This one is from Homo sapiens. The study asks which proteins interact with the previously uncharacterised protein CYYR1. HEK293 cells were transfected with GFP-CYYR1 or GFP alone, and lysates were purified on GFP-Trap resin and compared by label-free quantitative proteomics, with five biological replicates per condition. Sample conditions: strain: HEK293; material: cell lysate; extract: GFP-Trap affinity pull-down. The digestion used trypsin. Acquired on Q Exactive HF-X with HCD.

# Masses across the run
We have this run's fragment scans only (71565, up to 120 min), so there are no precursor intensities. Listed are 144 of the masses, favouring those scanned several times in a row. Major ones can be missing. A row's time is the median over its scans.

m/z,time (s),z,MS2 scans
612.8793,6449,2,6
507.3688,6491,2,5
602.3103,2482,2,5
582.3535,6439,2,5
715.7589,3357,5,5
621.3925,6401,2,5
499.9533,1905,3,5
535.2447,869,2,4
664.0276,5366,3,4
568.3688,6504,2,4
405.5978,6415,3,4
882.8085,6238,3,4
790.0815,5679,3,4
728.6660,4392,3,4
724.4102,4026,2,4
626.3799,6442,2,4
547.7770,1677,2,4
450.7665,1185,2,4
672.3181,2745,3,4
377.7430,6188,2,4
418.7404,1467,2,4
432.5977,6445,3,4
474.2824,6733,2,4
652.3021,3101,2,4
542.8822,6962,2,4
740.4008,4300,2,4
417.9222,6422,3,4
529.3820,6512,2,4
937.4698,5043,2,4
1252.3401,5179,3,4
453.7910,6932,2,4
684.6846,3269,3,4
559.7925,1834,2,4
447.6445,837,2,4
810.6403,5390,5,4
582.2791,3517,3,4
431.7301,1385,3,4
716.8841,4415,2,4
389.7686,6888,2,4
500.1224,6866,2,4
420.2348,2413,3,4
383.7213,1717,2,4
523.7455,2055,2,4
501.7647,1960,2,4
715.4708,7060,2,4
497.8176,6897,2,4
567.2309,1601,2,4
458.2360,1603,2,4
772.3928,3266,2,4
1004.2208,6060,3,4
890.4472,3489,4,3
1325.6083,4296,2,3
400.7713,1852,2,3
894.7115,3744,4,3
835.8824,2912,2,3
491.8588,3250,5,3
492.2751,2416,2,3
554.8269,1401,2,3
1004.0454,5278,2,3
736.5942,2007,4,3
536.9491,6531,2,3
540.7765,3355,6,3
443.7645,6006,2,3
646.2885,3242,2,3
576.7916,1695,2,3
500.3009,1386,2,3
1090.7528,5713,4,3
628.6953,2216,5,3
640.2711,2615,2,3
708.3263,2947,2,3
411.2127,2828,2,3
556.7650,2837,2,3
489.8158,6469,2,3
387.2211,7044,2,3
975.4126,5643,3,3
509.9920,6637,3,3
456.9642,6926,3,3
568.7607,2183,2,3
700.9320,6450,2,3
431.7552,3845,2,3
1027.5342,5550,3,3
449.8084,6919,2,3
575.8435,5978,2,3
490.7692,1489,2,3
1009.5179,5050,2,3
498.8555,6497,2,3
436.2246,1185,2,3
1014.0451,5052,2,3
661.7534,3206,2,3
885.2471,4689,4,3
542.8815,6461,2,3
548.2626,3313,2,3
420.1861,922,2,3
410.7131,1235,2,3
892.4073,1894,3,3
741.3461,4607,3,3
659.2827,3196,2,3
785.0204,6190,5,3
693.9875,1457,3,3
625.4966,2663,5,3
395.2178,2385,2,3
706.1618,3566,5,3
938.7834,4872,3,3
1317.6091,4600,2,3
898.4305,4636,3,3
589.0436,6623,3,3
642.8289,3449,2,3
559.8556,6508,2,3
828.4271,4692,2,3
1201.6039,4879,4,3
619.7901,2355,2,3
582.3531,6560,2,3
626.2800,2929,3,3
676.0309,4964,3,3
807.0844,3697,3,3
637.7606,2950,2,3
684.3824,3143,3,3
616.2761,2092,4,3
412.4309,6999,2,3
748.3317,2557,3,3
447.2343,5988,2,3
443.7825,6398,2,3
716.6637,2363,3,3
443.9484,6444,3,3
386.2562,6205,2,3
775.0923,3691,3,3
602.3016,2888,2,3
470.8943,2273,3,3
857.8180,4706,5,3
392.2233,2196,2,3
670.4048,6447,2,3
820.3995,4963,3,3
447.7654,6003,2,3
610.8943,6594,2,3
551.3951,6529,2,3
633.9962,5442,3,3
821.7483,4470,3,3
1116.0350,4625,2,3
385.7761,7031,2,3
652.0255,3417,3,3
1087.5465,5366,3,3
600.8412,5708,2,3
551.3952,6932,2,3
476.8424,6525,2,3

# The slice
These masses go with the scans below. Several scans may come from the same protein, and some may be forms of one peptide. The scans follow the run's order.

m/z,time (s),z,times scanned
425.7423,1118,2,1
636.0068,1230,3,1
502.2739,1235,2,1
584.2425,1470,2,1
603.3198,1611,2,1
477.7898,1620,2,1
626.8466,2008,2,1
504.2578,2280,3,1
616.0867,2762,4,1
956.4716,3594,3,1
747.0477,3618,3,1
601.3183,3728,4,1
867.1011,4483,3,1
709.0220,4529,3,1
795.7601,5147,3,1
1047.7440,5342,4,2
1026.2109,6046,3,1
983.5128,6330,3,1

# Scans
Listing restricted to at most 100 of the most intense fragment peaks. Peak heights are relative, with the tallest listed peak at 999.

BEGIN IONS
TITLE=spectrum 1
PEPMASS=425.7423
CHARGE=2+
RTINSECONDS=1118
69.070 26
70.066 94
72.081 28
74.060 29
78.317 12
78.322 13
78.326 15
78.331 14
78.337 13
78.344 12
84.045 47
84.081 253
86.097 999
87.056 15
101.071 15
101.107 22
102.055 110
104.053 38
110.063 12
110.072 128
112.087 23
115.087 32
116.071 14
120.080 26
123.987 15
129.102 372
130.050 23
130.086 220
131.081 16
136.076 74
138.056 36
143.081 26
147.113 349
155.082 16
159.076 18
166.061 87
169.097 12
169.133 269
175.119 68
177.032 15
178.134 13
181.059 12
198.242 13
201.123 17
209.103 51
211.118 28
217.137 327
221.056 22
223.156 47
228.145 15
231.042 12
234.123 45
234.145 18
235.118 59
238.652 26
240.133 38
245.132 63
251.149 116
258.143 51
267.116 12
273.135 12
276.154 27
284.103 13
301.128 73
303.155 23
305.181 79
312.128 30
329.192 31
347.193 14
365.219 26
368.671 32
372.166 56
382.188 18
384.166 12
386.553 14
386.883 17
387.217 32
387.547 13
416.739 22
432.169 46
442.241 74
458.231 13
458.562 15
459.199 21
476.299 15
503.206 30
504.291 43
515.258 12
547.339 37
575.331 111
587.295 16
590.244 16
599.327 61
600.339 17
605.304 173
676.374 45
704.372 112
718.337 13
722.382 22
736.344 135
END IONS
Best match: ARYLAEK
Estimated confidence: more likely than not
Lower-ranked matches: none
Protein: Elongation factor 2 (EEF2, P13639), if the peptide is right
Interpreted peaks: imm(E-H2O) 84.045 | imm(K-NH3) 84.081 | imm(L/I) 86.097 | imm(K) 101.107 | imm(E) 102.055 | imm(R-NH3) 112.087 | y1-H2O 129.102 | y1-NH3 130.086 | imm(Y) 136.076 | y1 147.113 | b2-NH3 211.118 | b2 228.145 | y2-H2O 258.143 | y2 276.154 | y3 347.193 | p-H2O 2+ 416.739 | a4 476.299 | b4 504.291 | b5 575.331 | a6 676.374 | b6 704.372

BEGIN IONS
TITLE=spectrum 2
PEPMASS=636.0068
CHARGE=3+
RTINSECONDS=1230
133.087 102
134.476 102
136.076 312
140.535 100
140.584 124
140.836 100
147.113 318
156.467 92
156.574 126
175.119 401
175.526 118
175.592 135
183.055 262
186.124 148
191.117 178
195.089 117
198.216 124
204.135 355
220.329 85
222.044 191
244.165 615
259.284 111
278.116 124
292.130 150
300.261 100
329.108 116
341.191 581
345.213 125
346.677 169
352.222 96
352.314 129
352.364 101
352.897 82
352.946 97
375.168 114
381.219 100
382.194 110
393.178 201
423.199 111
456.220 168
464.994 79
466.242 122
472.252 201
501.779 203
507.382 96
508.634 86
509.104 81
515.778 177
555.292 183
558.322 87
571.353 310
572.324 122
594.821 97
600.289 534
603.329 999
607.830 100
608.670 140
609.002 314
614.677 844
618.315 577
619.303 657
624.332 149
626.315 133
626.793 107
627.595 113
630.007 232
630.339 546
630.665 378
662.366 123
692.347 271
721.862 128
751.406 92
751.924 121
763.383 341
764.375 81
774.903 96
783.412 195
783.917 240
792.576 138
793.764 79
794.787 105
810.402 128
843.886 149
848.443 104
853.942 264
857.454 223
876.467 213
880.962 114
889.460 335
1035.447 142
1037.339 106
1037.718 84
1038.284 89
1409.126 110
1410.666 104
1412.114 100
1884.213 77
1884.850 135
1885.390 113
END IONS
Best match: KANIRNM[Oxidation]SVIAHVDHGK
Estimated confidence: almost certain
Lower-ranked matches: none
Protein: Elongation factor 2 (EEF2, P13639)
Interpreted peaks: y1 147.113 | y2-H2O 186.124 | y2 204.135 | y3 341.191 | y6 2+ 346.677 | y7 2+ 382.194 | internal AHVD 423.199 | y4 456.220 | b8 2+ 466.242 | b9 2+ 515.778 | y5 555.292 | b10 2+ 572.324 | p-CH4SO 3+ 614.677 | p-H2O 3+ 630.007 | y6 692.347 | y7 763.383 | b14-NH3 2+ 774.903 | b14 2+ 783.412 | b14 2+ iso1 783.917 | y15 2+ 853.942 | y16-CH4SO 2+ 857.454 | y8 876.467 | y16 2+ 889.460

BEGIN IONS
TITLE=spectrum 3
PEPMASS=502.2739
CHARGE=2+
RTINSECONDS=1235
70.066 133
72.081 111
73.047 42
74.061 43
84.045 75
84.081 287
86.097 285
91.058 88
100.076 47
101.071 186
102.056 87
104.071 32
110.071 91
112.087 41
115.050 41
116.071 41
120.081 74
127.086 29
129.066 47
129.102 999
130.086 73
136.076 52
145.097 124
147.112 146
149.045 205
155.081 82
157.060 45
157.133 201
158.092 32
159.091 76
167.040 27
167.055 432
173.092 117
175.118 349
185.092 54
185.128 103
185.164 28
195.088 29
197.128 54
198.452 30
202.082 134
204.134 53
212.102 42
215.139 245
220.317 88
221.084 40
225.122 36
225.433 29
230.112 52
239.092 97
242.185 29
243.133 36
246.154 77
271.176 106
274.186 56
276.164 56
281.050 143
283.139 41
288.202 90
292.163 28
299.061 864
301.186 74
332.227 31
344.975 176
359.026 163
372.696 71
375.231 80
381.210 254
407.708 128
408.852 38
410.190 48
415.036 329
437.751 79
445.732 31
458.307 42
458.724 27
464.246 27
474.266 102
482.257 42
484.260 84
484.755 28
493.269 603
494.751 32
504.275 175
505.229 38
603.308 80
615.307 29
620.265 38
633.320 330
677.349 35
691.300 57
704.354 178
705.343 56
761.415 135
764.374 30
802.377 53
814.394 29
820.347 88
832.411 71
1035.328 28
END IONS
Best match: ELKEEVTR
Estimated confidence: almost certain
Lower-ranked matches: none
Protein: Kinesin-like protein KIF1B (KIF1B, O60333)
Interpreted peaks: imm(V) 72.081 | imm(T) 74.061 | imm(E-H2O) 84.045 | imm(K-NH3) 84.081 | imm(L/I) 86.097 | a1 102.056 | imm(R-NH3) 112.087 | y1-NH3 158.092 | y1 175.118 | a2 215.139 | b2-H2O 225.122 | b2 243.133 | y2 276.164 | y6-NH3 2+ 372.696 | y3 375.231 | y6 2+ 381.210 | y7 2+ 437.751 | b4-H2O 482.257 | p-H2O 2+ 493.269 | y4 504.275 | y5-H2O 615.307 | y5 633.320 | y6 761.415

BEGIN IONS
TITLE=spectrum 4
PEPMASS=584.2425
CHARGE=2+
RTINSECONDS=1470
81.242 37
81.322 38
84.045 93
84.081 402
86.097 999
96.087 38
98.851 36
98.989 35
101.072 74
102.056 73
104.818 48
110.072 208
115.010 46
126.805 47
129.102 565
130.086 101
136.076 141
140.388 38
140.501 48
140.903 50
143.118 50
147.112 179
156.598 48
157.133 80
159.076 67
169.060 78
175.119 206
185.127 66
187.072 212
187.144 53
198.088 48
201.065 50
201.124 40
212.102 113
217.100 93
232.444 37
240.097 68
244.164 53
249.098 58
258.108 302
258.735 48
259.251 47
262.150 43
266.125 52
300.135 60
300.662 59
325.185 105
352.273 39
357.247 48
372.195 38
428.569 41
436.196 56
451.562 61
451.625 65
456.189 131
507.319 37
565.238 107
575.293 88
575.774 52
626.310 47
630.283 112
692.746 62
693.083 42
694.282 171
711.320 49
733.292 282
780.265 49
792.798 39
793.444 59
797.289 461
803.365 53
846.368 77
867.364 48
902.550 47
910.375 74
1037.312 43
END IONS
Best match: EGALCEENM[Oxidation]R
Estimated confidence: almost certain
Lower-ranked matches: none
Protein: Elongation factor 2 (EEF2, P13639)
Interpreted peaks: imm(E-H2O) 84.045 | imm(L/I) 86.097 | a1 102.056 | a2 159.076 | b2-H2O 169.060 | y1 175.119 | b2 187.072 | b3-H2O 240.097 | b3 258.108 | y3 436.196 | b5-H2O 456.189 | y4 565.238 | y5-CH4SO 630.283 | y5 694.282 | y6-CH4SO 733.292 | y6-NH3 780.265 | y6 797.289 | y7 910.375

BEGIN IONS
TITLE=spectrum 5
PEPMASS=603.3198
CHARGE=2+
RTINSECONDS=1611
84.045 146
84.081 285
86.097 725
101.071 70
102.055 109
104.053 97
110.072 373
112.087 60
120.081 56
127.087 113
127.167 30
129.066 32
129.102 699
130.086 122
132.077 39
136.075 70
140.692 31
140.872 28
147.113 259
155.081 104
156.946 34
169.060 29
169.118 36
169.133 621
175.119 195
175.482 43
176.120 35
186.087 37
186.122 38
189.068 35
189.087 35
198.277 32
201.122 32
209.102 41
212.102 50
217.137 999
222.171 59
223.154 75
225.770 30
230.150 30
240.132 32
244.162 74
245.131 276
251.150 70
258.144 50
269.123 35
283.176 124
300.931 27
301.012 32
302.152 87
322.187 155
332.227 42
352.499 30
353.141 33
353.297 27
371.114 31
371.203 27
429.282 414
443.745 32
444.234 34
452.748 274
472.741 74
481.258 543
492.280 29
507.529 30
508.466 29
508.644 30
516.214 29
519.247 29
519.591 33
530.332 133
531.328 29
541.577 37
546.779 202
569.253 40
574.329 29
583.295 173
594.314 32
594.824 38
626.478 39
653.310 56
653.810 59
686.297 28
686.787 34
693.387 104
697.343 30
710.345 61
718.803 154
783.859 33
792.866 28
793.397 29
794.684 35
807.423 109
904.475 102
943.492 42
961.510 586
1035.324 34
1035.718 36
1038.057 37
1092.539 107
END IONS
Best match: IMGPNYTPGKK
Estimated confidence: almost certain
Lower-ranked matches: none
Protein: Elongation factor 2 (EEF2, P13639)
Interpreted peaks: imm(K-NH3) 84.081 | imm(L/I) 86.097 | imm(M) 104.053 | internal GP-CO 127.087 | y1-H2O 129.102 | y1-NH3 130.086 | imm(Y) 136.075 | y1 147.113 | internal GP 155.081 | internal GK 186.122 | internal MG 189.068 | internal PN 212.102 | a2 217.137 | b2 245.131 | internal GPN 269.123 | internal PGK 283.176 | b3 302.152 | y3 332.227 | y4 429.282 | y8-H2O 2+ 443.745 | y8-NH3 2+ 444.234 | y8 2+ 452.748 | y9-NH3 2+ 472.741 | y9 2+ 481.258 | y5 530.332 | y10 2+ 546.779 | p-H2O 2+ 594.314 | y6 693.387 | y7 807.423 | y8 904.475 | y9-H2O 943.492 | y9 961.510 | y10 1092.539

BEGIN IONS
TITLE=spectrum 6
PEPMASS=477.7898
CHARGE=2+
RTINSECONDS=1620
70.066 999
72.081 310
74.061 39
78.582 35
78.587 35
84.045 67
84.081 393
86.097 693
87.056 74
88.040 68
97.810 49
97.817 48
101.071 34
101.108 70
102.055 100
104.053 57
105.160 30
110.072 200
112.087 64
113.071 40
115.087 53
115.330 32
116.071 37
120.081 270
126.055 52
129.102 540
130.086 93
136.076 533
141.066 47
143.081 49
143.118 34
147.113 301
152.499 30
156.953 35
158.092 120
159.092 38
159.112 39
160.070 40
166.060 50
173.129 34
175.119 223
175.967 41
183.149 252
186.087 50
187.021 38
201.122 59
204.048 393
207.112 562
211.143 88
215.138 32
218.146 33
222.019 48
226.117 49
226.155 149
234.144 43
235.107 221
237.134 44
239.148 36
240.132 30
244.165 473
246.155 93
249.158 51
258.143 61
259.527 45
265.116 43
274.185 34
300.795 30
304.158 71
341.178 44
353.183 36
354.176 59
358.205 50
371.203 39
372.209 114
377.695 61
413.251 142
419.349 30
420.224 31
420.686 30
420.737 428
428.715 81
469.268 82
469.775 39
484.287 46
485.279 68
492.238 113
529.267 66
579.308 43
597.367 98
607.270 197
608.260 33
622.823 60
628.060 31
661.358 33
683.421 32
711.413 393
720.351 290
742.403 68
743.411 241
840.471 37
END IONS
Best match: VRDLLNPK
Estimated confidence: almost certain
Lower-ranked matches: none
Protein: Kinesin-like protein KIF1B (KIF1B, O60333) (or a close relative)
Interpreted peaks: imm(P) 70.066 | imm(V) 72.081 | imm(K-NH3) 84.081 | imm(L/I) 86.097 | imm(N) 87.056 | imm(D) 88.040 | imm(K) 101.108 | imm(R-NH3) 112.087 | y1-H2O 129.102 | y1-NH3 130.086 | y1 147.113 | y2-H2O 226.155 | b2-NH3 239.148 | y2 244.165 | y3-NH3 341.178 | b3-NH3 354.176 | y3 358.205 | b3 371.203 | b4 484.287 | b5 597.367 | a6 683.421 | b6 711.413

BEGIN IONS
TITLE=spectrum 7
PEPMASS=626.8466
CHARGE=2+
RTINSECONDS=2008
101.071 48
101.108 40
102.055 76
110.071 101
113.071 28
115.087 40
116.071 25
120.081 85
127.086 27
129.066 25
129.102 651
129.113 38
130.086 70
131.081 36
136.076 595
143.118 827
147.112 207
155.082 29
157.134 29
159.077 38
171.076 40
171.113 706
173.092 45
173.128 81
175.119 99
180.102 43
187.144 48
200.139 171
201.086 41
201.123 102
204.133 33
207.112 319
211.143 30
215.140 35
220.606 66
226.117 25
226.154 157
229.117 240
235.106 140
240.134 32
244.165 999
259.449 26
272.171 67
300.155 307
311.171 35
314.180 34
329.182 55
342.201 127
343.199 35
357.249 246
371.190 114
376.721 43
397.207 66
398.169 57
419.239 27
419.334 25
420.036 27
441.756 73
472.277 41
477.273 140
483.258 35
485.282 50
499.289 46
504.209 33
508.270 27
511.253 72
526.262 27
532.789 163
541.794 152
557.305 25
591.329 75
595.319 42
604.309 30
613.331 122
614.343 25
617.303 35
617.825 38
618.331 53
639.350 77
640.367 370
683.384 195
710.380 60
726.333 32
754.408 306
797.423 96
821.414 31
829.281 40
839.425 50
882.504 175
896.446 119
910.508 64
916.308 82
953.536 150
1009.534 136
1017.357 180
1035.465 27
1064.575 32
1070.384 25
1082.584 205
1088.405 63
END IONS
Best match: AVEAKNPADLPK
Estimated confidence: almost certain
Lower-ranked matches: none
Protein: Elongation factor 2 (EEF2, P13639)
Interpreted peaks: imm(K) 101.108 | imm(E) 102.055 | y1-H2O 129.102 | y1-NH3 130.086 | a2 143.118 | y1 147.112 | b2 171.113 | internal EA-CO 173.092 | internal AK 200.139 | internal EA 201.086 | internal VE-CO 201.123 | internal LP 211.143 | y2-H2O 226.154 | internal VE 229.117 | y2 244.165 | b3 300.155 | internal EAK-H2O 311.171 | internal AKN 314.180 | internal EAK 329.182 | a4 343.199 | y3 357.249 | b4 371.190 | internal PADL 397.207 | internal NPAD 398.169 | y8 2+ 441.756 | y4 472.277 | y9 2+ 477.273 | b5 499.289 | y10-H2O 2+ 532.789 | y10 2+ 541.794 | y11 2+ 591.329 | b6-H2O 595.319 | b6 613.331 | p-NH3 2+ 618.331 | y6 640.367 | b7 710.380 | y7 754.408 | y8 882.504 | b9 896.446 | y9 953.536 | b10 1009.534 | y10-H2O 1064.575 | y10 1082.584

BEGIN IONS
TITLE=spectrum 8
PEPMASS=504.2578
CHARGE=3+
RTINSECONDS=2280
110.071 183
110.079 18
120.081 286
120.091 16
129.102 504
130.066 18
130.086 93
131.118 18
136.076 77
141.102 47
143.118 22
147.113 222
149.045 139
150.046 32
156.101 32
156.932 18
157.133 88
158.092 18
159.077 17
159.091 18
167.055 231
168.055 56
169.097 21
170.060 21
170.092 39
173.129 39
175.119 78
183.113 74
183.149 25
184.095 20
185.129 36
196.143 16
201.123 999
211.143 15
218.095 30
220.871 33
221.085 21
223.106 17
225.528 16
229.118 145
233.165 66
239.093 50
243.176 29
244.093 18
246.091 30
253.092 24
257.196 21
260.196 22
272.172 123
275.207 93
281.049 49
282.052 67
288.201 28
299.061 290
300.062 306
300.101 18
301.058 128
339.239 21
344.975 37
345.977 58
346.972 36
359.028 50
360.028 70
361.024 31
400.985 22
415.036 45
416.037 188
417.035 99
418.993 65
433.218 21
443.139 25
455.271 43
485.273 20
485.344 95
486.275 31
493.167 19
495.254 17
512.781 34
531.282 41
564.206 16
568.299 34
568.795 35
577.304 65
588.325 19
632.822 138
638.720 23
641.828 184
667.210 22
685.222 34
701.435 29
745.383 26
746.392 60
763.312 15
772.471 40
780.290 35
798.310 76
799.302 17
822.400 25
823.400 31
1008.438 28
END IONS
Best match: DLEEDHACIPIKK
Estimated confidence: almost certain
Lower-ranked matches: none
Protein: Elongation factor 2 (EEF2, P13639)
Interpreted peaks: imm(H) 110.071 | y1-H2O 129.102 | y1-NH3 130.086 | y1 147.113 | a2 201.123 | b2 229.118 | y4 2+ 243.176 | y2-H2O 257.196 | y2 275.207 | internal PIK 339.239 | y8 2+ 455.271 | y4 485.344 | y9 2+ 512.781 | y10-H2O 2+ 568.299 | y10-NH3 2+ 568.795 | y10 2+ 577.304 | y11-H2O 2+ 632.822 | y11 2+ 641.828 | y6 701.435 | y7 772.471

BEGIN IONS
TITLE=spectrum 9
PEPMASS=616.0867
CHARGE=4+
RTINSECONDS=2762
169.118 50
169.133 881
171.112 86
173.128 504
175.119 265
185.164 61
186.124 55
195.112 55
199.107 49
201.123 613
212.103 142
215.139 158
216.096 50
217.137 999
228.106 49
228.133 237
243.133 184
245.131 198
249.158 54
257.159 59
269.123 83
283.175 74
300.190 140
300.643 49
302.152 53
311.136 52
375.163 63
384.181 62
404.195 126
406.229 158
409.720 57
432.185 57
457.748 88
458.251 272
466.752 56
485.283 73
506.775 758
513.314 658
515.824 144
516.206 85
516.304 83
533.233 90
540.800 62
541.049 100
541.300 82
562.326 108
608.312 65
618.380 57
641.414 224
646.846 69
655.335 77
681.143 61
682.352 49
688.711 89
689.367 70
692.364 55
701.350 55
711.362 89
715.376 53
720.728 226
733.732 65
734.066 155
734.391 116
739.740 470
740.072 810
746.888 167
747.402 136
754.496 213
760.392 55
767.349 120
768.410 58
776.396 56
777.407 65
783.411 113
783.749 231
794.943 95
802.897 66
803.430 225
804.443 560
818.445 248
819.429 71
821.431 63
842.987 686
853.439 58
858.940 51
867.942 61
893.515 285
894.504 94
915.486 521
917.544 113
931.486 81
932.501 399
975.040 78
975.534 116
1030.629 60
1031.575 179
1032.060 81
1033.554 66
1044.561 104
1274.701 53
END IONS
Best match: IMGPNYTPGKKEDLYLKPIQR
Estimated confidence: almost certain
Lower-ranked matches: none
Protein: Elongation factor 2 (EEF2, P13639)
Interpreted peaks: y1 175.119 | a2 217.137 | b2 245.131 | y4 2+ 257.159 | internal GPN 269.123 | internal PGK 283.175 | b3 302.152 | internal PNY 375.163 | internal GPNY 432.185 | y4 513.314 | y8 2+ 515.824 | y18 4+ 540.800 | y18 4+ iso1 541.049 | y18 4+ iso2 541.300 | y14 3+ 562.326 | y5 641.414 | internal PGKKED 655.335 | y18 3+ 720.728 | y19 3+ 739.740 | y19 3+ iso1 740.072 | y6 754.496 | y20 3+ 783.411 | y20 3+ iso1 783.749 | y14 2+ 842.987 | y15 2+ 893.515 | y7 917.544 | y16 2+ 975.040 | y16 2+ iso1 975.534 | y8 1030.629 | y17 2+ 1032.060 | y10 1274.701

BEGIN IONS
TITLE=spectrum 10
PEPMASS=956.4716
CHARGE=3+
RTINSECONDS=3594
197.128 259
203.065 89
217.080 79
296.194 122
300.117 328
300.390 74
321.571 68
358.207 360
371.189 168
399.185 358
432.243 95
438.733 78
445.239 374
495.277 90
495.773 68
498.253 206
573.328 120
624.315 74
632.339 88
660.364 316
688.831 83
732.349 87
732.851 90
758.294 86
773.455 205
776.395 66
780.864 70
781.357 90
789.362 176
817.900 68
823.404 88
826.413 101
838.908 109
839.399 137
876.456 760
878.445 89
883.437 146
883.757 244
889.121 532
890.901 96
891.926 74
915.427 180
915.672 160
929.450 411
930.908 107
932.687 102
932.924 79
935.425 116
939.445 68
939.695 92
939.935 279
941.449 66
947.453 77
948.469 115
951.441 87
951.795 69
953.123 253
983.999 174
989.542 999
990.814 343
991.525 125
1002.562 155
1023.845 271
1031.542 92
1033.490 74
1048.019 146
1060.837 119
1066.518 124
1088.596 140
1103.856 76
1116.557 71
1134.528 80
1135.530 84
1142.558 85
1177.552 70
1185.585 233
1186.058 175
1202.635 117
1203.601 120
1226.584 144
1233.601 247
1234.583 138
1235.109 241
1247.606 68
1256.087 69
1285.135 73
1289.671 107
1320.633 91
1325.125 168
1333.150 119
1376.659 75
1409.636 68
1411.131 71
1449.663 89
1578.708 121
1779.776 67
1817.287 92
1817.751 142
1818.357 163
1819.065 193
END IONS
Best match: SDPVVSYRETVSEESNVLCLSKSPNK
Estimated confidence: almost certain
Lower-ranked matches: none
Protein: Elongation factor 2 (EEF2, P13639)
Interpreted peaks: internal PV 197.128 | b2 203.065 | internal SE 217.080 | internal PVV 296.194 | b3 300.117 | y3 358.207 | a4 371.189 | b4 399.185 | y8 2+ 438.733 | y4 445.239 | y9 2+ 495.277 | b5 498.253 | y5 573.328 | y6 660.364 | y7 773.455 | b14-H2O 2+ 780.864 | b14-NH3 2+ 781.357 | y15 2+ 817.900 | y8 876.456 | y24 3+ 889.121 | b17 2+ 939.935 | y9 989.542 | b9 1033.490 | y10 1088.596 | b10 1134.528 | b10 iso1 1135.530 | y21 2+ 1185.585 | y11 1202.635 | y22-NH3 2+ 1226.584 | b11 1233.601 | y22 2+ 1235.109 | y12 1289.671 | b12 1320.633 | y24 2+ 1333.150 | b13 1449.663 | b14 1578.708 | b16 1779.776

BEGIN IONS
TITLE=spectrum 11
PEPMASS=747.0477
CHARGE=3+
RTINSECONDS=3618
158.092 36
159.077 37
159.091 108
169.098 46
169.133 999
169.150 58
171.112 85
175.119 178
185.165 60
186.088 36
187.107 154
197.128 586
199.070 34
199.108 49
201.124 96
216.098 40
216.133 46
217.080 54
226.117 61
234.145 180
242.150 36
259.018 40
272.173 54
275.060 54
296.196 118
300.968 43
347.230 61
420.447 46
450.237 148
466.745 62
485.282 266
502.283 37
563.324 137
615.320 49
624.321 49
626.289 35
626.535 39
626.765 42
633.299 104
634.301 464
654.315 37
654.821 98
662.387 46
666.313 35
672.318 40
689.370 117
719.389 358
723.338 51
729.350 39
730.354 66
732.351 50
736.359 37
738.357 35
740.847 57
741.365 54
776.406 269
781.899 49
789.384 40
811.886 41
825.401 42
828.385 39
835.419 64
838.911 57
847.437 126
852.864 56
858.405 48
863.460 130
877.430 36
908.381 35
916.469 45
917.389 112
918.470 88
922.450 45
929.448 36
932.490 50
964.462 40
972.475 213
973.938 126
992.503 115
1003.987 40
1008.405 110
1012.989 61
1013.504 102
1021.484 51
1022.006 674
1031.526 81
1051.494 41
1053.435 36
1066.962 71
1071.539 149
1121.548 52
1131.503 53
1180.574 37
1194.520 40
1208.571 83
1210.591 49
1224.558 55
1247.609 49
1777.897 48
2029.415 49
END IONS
Best match: PVVSYRETVSEESNVLCLSK
Estimated confidence: almost certain
Lower-ranked matches: none
Protein: Elongation factor 2 (EEF2, P13639)
Interpreted peaks: internal VS-H2O 169.098 | a2 169.133 | internal VS 187.107 | b2 197.128 | internal SE-H2O 199.070 | internal TV 201.124 | y2-H2O 216.133 | internal SE 217.080 | y2 234.145 | b3 296.196 | y3 347.230 | y4 450.237 | b8 2+ 466.745 | y5 563.324 | b11-H2O 2+ 615.320 | b11 2+ 624.321 | y6 662.387 | b13-H2O 2+ 723.338 | b13 2+ 732.351 | p-NH3 3+ 741.365 | b14 2+ 789.384 | b15 2+ 838.911 | y15 2+ 847.437 | y8 863.460 | b8 932.490 | y17 2+ 972.475 | y9 992.503 | y18-H2O 2+ 1012.989 | y18-NH3 2+ 1013.504 | y18 2+ 1022.006 | y19 2+ 1071.539 | y10 1121.548 | y11 1208.571 | b11 1247.609

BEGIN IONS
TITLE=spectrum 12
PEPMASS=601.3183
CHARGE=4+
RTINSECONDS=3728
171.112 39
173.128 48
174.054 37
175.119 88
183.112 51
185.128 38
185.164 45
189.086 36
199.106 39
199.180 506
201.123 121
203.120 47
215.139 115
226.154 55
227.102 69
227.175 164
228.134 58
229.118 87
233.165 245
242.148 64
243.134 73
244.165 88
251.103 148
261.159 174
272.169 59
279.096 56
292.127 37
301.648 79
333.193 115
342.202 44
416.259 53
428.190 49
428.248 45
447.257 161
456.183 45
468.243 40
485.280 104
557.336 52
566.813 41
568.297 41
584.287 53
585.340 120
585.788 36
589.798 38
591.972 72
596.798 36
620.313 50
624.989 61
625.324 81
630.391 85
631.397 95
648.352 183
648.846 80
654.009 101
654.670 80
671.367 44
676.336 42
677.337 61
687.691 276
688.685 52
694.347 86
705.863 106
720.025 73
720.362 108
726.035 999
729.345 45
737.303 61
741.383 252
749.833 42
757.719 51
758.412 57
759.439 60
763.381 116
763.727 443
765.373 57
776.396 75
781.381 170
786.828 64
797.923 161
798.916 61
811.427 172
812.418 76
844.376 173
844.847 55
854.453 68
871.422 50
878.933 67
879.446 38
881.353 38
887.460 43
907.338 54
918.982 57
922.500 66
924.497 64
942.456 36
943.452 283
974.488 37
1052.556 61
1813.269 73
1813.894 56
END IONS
Best match: ILDTSVAYVRGEENLAGWRPR
Estimated confidence: almost certain
Lower-ranked matches: none
Protein: Kinesin-like protein KIF1B (KIF1B, O60333)
Interpreted peaks: y1 175.119 | a2 199.180 | b2 227.175 | internal LAG 242.148 | y2 272.169 | b3 342.202 | y7 2+ 428.248 | y14 3+ 568.297 | y15 3+ 591.972 | y16 3+ 624.989 | y16 3+ iso1 625.324 | y17 3+ 654.009 | y5 671.367 | y18 3+ 687.691 | y19 3+ 726.035 | y20 3+ 763.727 | b14-H2O 2+ 765.373 | y15-NH3 2+ 878.933 | y15 2+ 887.460

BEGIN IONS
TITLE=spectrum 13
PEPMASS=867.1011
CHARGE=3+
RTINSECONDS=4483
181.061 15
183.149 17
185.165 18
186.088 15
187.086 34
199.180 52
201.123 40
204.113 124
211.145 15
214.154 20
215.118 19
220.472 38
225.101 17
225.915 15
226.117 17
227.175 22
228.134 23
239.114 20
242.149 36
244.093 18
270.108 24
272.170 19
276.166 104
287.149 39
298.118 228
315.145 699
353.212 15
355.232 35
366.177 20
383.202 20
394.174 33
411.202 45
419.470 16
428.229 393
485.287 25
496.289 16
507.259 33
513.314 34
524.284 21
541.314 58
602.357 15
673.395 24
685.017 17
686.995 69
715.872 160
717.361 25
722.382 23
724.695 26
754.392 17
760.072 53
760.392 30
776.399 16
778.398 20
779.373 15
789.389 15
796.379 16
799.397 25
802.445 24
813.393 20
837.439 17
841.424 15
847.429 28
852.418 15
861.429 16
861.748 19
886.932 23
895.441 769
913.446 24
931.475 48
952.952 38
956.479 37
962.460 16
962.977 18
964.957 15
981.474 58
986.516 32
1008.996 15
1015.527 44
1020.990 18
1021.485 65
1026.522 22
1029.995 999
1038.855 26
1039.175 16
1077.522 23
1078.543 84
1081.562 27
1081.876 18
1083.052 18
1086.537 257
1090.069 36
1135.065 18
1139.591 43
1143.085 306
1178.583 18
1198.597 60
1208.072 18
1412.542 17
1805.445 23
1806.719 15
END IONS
Best match: WQILPGDPFDNSSRPSQVVAETR
Estimated confidence: highly likely
Lower-ranked matches: none
Protein: Elongation factor 2 (EEF2, P13639)
Interpreted peaks: internal LP-CO 183.149 | internal IL-CO 199.180 | internal LP 211.145 | internal QI-CO 214.154 | internal IL 227.175 | internal QV 228.134 | internal QI 242.149 | internal PGD 270.108 | y2 276.166 | a2 287.149 | b2-NH3 298.118 | b2 315.145 | internal QIL 355.232 | b3-NH3 411.202 | b3 428.229 | a4 513.314 | b4-NH3 524.284 | b4 541.314 | y13 2+ 715.872 | y20 3+ 724.695 | y7 802.445 | p-NH3 3+ 861.429 | y16-NH3 2+ 886.932 | y16 2+ 895.441 | y17 2+ 952.952 | y18 2+ 981.474 | y9 986.516 | y19-H2O 2+ 1020.990 | y19-NH3 2+ 1021.485 | y19 2+ 1029.995 | y20-H2O 2+ 1077.522 | y20 2+ 1086.537 | y21 2+ 1143.085 | y22-NH3 2+ 1198.597

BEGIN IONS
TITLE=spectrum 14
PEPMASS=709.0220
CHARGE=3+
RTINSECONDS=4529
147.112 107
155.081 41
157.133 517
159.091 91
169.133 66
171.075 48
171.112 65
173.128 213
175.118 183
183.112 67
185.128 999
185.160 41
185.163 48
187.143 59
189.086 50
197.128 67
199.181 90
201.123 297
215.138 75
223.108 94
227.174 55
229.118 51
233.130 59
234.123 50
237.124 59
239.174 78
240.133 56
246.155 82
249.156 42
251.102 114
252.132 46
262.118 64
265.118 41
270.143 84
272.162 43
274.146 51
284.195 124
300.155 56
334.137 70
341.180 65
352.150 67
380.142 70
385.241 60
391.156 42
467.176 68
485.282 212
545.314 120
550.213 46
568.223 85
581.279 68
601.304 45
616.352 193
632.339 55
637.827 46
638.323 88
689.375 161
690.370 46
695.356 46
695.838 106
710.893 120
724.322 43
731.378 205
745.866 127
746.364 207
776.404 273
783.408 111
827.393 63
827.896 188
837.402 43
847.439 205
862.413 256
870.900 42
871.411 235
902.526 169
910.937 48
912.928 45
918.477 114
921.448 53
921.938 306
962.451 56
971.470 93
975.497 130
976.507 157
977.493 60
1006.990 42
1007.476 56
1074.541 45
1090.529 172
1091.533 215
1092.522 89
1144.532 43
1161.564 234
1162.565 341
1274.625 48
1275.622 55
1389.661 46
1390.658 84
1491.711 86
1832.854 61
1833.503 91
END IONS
Best match: LAVTSYTDIADLMDAGNKAR
Estimated confidence: almost certain
Lower-ranked matches: none
Protein: Kinesin-like protein KIF1B (KIF1B, O60333)
Interpreted peaks: a2 157.133 | y1 175.118 | b2 185.128 | y2 246.155 | internal AVT 272.162 | b3 284.195 | internal DIA 300.155 | internal TSY-H2O 334.137 | internal TSY 352.150 | internal YTD 380.142 | b4 385.241 | internal SYTD 467.176 | y5 545.314 | y11 2+ 581.279 | y6 616.352 | y12 2+ 637.827 | y7 731.378 | y14 2+ 745.866 | y14 2+ iso1 746.364 | y15 2+ 827.393 | y8 862.413 | y16 2+ 870.900 | y17-NH3 2+ 912.928 | y17 2+ 921.448 | y18-NH3 2+ 962.451 | y9 975.497 | y9 iso1 976.507 | y10 1090.529 | y10 iso1 1091.533 | y11-NH3 1144.532 | y11 1161.564 | y13 1389.661 | b14-H2O 1491.711

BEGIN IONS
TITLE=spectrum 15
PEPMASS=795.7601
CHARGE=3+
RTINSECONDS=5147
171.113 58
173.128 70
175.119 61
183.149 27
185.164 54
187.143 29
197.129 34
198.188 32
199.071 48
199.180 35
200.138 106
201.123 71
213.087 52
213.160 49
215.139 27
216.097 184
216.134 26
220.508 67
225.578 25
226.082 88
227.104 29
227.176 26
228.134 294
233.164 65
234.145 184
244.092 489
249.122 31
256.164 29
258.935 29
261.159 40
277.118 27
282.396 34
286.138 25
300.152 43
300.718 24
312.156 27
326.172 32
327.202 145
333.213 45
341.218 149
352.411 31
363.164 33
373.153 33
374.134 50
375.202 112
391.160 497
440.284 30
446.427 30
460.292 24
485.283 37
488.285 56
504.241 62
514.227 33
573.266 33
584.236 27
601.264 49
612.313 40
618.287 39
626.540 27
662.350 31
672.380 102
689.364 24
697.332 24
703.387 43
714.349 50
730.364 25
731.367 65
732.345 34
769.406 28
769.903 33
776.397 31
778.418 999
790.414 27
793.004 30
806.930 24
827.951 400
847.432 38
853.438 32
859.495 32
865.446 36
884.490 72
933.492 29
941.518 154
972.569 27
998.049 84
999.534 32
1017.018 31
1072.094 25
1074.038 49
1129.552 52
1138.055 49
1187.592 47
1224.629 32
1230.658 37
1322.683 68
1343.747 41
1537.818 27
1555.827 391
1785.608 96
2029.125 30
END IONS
Best match: NEFLNLVPDIEEIRPSSVVSK
Estimated confidence: almost certain
Lower-ranked matches: none
Protein: Kinesin-like protein KIF1B (KIF1B, O60333)
Interpreted peaks: internal LV-CO 185.164 | internal VP 197.129 | internal LN-CO 200.138 | internal PD 213.087 | internal LV 213.160 | a2 216.097 | y2-H2O 216.134 | b2-H2O 226.082 | internal LN 228.134 | internal FL-CO 233.164 | y2 234.145 | b2 244.092 | internal EF-CO 249.122 | internal FL 261.159 | internal EF 277.118 | internal VPD 312.156 | internal PDI 326.172 | internal NLV 327.202 | y3 333.213 | internal LNL 341.218 | a3 363.164 | b3-H2O 373.153 | b3-NH3 374.134 | internal FLN 375.202 | b3 391.160 | internal LNLV 440.284 | internal FLNL 488.285 | b4 504.241 | b5-NH3 601.264 | b5 618.287 | y12 2+ 672.380 | y7 703.387 | b6-NH3 714.349 | b6 731.367 | y14-H2O 2+ 769.406 | y14-NH3 2+ 769.903 | y14 2+ 778.418 | y15 2+ 827.951 | y8 859.495 | y16 2+ 884.490 | y17 2+ 941.518 | y9 972.569 | y18 2+ 998.049 | y11 1230.658 | y12 1343.747 | y14-H2O 1537.818 | y14 1555.827

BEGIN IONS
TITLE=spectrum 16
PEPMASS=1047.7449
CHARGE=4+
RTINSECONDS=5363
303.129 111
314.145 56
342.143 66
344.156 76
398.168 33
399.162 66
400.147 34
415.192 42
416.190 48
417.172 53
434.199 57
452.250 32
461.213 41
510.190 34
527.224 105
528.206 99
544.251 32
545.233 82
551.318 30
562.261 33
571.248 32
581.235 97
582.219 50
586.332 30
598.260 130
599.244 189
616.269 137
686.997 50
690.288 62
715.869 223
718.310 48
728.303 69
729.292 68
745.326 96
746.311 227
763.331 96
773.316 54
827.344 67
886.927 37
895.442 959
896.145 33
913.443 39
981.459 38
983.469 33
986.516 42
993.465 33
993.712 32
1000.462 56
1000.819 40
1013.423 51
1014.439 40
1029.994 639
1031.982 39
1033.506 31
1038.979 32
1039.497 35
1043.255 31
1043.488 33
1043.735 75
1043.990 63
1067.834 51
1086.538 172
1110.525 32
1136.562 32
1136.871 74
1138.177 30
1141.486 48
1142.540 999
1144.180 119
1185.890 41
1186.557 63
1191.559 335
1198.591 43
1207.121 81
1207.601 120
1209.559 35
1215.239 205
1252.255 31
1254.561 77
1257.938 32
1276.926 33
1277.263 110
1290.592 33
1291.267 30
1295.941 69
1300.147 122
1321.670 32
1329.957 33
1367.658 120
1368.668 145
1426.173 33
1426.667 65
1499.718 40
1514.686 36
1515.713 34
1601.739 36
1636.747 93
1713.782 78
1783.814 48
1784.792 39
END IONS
Compared with scan 13, this peptide measures about 1588.67 Da heavier. The peaks in common include that scan's y9, y13 2+, y16 2+, y18 2+, y19 2+ and y20 2+.
Best match: SNTGGQAFPQCVFDHWQILPGDPFDNSSRPSQVVAETR
Estimated confidence: almost certain
Lower-ranked matches: none
Protein: Elongation factor 2 (EEF2, P13639)
Interpreted peaks: b3 303.129 | internal GGQA 314.145 | b4-H2O 342.143 | internal TGGQ 344.156 | b5-H2O 399.162 | b5-NH3 400.147 | b5 417.172 | b6-H2O 527.224 | b6-NH3 528.206 | b6 545.233 | b7-H2O 598.260 | b7-NH3 599.244 | b7 616.269 | y19 3+ 686.997 | internal PQCVFD 690.288 | y13 2+ 715.869 | b8-H2O 745.326 | b8-NH3 746.311 | b8 763.331 | y16-NH3 2+ 886.927 | y16 2+ 895.442 | y18 2+ 981.459 | y9 986.516 | y19 2+ 1029.994 | p-H2O 4+ 1043.255 | p-NH3 4+ 1043.488 | p-NH3 4+ iso1 1043.735 | p-NH3 4+ iso2 1043.990 | y20 2+ 1086.538 | b21 2+ 1142.540 | y31 3+ 1191.559 | y22-NH3 2+ 1198.591 | y22 2+ 1207.121 | y32 3+ 1215.239 | y33 3+ 1257.938 | y34 3+ 1276.926 | y34 3+ iso1 1277.263 | y35 3+ 1295.941 | y23 2+ 1300.147 | y37 3+ 1367.658 | y24 2+ 1368.668 | y25 2+ 1426.173 | y25 2+ iso1 1426.667 | y26 2+ 1499.718 | b28-H2O 2+ 1514.686 | b29 2+ 1601.739

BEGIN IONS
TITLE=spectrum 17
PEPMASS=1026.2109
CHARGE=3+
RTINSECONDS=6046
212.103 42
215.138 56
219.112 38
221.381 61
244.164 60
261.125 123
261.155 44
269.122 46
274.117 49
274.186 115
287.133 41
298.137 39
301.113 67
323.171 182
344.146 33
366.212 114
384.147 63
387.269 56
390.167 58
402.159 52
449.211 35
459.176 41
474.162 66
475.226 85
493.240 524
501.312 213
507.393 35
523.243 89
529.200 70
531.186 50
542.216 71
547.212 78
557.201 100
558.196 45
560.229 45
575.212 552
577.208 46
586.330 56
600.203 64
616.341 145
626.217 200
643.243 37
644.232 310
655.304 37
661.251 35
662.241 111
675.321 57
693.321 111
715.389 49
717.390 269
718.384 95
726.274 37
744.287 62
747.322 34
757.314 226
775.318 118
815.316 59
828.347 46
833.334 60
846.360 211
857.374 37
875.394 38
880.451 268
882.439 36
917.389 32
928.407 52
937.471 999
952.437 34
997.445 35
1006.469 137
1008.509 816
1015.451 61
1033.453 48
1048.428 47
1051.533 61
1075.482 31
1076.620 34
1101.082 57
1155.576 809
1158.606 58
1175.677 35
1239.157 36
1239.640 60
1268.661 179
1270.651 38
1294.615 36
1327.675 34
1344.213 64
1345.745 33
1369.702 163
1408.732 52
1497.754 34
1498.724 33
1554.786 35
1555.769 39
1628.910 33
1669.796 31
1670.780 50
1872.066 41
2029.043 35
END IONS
Best match: LM[Oxidation]EPIYLVEIQCPEQVVGGIYGVLNRK
Estimated confidence: highly likely
Lower-ranked matches: none
Protein: Elongation factor 2 (EEF2, P13639)
Interpreted peaks: b2 261.125 | b3 390.167 | y19 2+ 1051.533 | y10 1076.620 | y20 2+ 1101.082 | y11 1175.677 | y22 2+ 1239.157 | b11-H2O 1327.675 | y24 2+ 1344.213 | y25 2+ 1408.732 | y15 1628.910

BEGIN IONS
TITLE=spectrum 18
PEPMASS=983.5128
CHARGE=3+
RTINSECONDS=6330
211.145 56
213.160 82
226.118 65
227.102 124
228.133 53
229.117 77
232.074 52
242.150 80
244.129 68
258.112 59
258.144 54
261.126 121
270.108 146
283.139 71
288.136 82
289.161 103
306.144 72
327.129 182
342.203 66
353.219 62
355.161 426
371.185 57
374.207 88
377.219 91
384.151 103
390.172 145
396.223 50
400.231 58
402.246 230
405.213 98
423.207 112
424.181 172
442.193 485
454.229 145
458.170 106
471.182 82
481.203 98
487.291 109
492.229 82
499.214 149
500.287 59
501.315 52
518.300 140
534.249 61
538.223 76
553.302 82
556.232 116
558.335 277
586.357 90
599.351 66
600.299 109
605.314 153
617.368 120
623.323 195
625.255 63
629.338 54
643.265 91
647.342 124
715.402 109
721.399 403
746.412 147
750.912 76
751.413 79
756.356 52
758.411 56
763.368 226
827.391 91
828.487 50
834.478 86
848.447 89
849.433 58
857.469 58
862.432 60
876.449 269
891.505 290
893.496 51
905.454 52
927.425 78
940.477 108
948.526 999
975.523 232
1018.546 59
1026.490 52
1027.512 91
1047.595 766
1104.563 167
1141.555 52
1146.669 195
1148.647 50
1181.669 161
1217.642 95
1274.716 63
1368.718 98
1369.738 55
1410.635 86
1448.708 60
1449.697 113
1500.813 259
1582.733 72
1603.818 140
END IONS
Against scan 17, this peptide measures about 128.09 Da lighter. The peaks in common include that scan's b2 and b3. Shifted by that mass: that scan's y10 to 948.526 (y9 here), y11 to 1047.595 (y10 here), y15 to 1500.813 (y14 here).
Best match: LM[Oxidation]EPIYLVEIQCPEQVVGGIYGVLNR
Estimated confidence: almost certain
Lower-ranked matches: none
Protein: Elongation factor 2 (EEF2, P13639)
Interpreted peaks: internal PI 211.145 | internal LV 213.160 | internal EP 227.102 | internal QV 228.133 | internal VE 229.117 | internal QC 232.074 | internal IQ 242.150 | b2 261.126 | y2 289.161 | internal LVE 342.203 | internal PEQ 355.161 | internal PIY 374.207 | b3 390.172 | y3 402.246 | internal PEQV 454.229 | internal QCPE 458.170 | internal PIYL 487.291 | y4 501.315 | y5 558.335 | internal PIYLV 586.357 | b5 600.299 | internal PIYLVE 715.402 | y6 721.399 | y14 2+ 750.912 | y14 2+ iso1 751.413 | b6 763.368 | y7 834.478 | b7 876.449 | y8 891.505 | y9 948.526 | b8 975.523 | y10 1047.595 | b9 1104.563 | y11 1146.669 | b10 1217.642 | y12 1274.716 | b12 1448.708 | y14 1500.813 | y15 1603.818

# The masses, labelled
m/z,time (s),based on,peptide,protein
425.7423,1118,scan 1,ARYLAEK (uncertain),"EEF2, if the peptide is right"
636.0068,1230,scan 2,KANIRNM[Oxidation]SVIAHVDHGK,EEF2
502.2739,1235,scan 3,ELKEEVTR,KIF1B
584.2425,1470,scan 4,EGALCEENM[Oxidation]R,EEF2
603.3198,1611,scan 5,IMGPNYTPGKK,EEF2
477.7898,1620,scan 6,VRDLLNPK,KIF1B (or a close relative)
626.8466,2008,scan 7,AVEAKNPADLPK,EEF2
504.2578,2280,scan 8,DLEEDHACIPIKK,EEF2
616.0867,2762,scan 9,IMGPNYTPGKKEDLYLKPIQR,EEF2
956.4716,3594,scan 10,SDPVVSYRETVSEESNVLCLSKSPNK,EEF2
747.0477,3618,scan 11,PVVSYRETVSEESNVLCLSK,EEF2
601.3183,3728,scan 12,ILDTSVAYVRGEENLAGWRPR,KIF1B
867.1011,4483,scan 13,WQILPGDPFDNSSRPSQVVAETR,EEF2
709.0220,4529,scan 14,LAVTSYTDIADLMDAGNKAR,KIF1B
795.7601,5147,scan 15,NEFLNLVPDIEEIRPSSVVSK,KIF1B
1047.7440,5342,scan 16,SNTGGQAFPQCVFDHWQILPGDPFDNSSRPSQVVAETR,EEF2
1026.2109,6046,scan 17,LM[Oxidation]EPIYLVEIQCPEQVVGGIYGVLNRK,EEF2
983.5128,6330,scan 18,LM[Oxidation]EPIYLVEIQCPEQVVGGIYGVLNR,EEF2

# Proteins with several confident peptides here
- Scans 2, 4, 5, 7, 8, 9, 10, 11, 13, 16, 17 and 18: 12 peptides of Elongation factor 2 (EEF2, P13639). These scans cover residues 16-32, 429-449, 508-519, 560-598, 689-698, 740-766 and 802-839 of its 858 residues. Scan 1 may belong here too.
- Scans 3, 6, 12, 14 and 15: 5 peptides of Kinesin-like protein KIF1B (KIF1B, O60333). These scans cover residues 154-161, 184-203, 371-378, 1464-1484 and 1684-1704 of its 1816 residues. 1 of the peptides could also come from a close relative.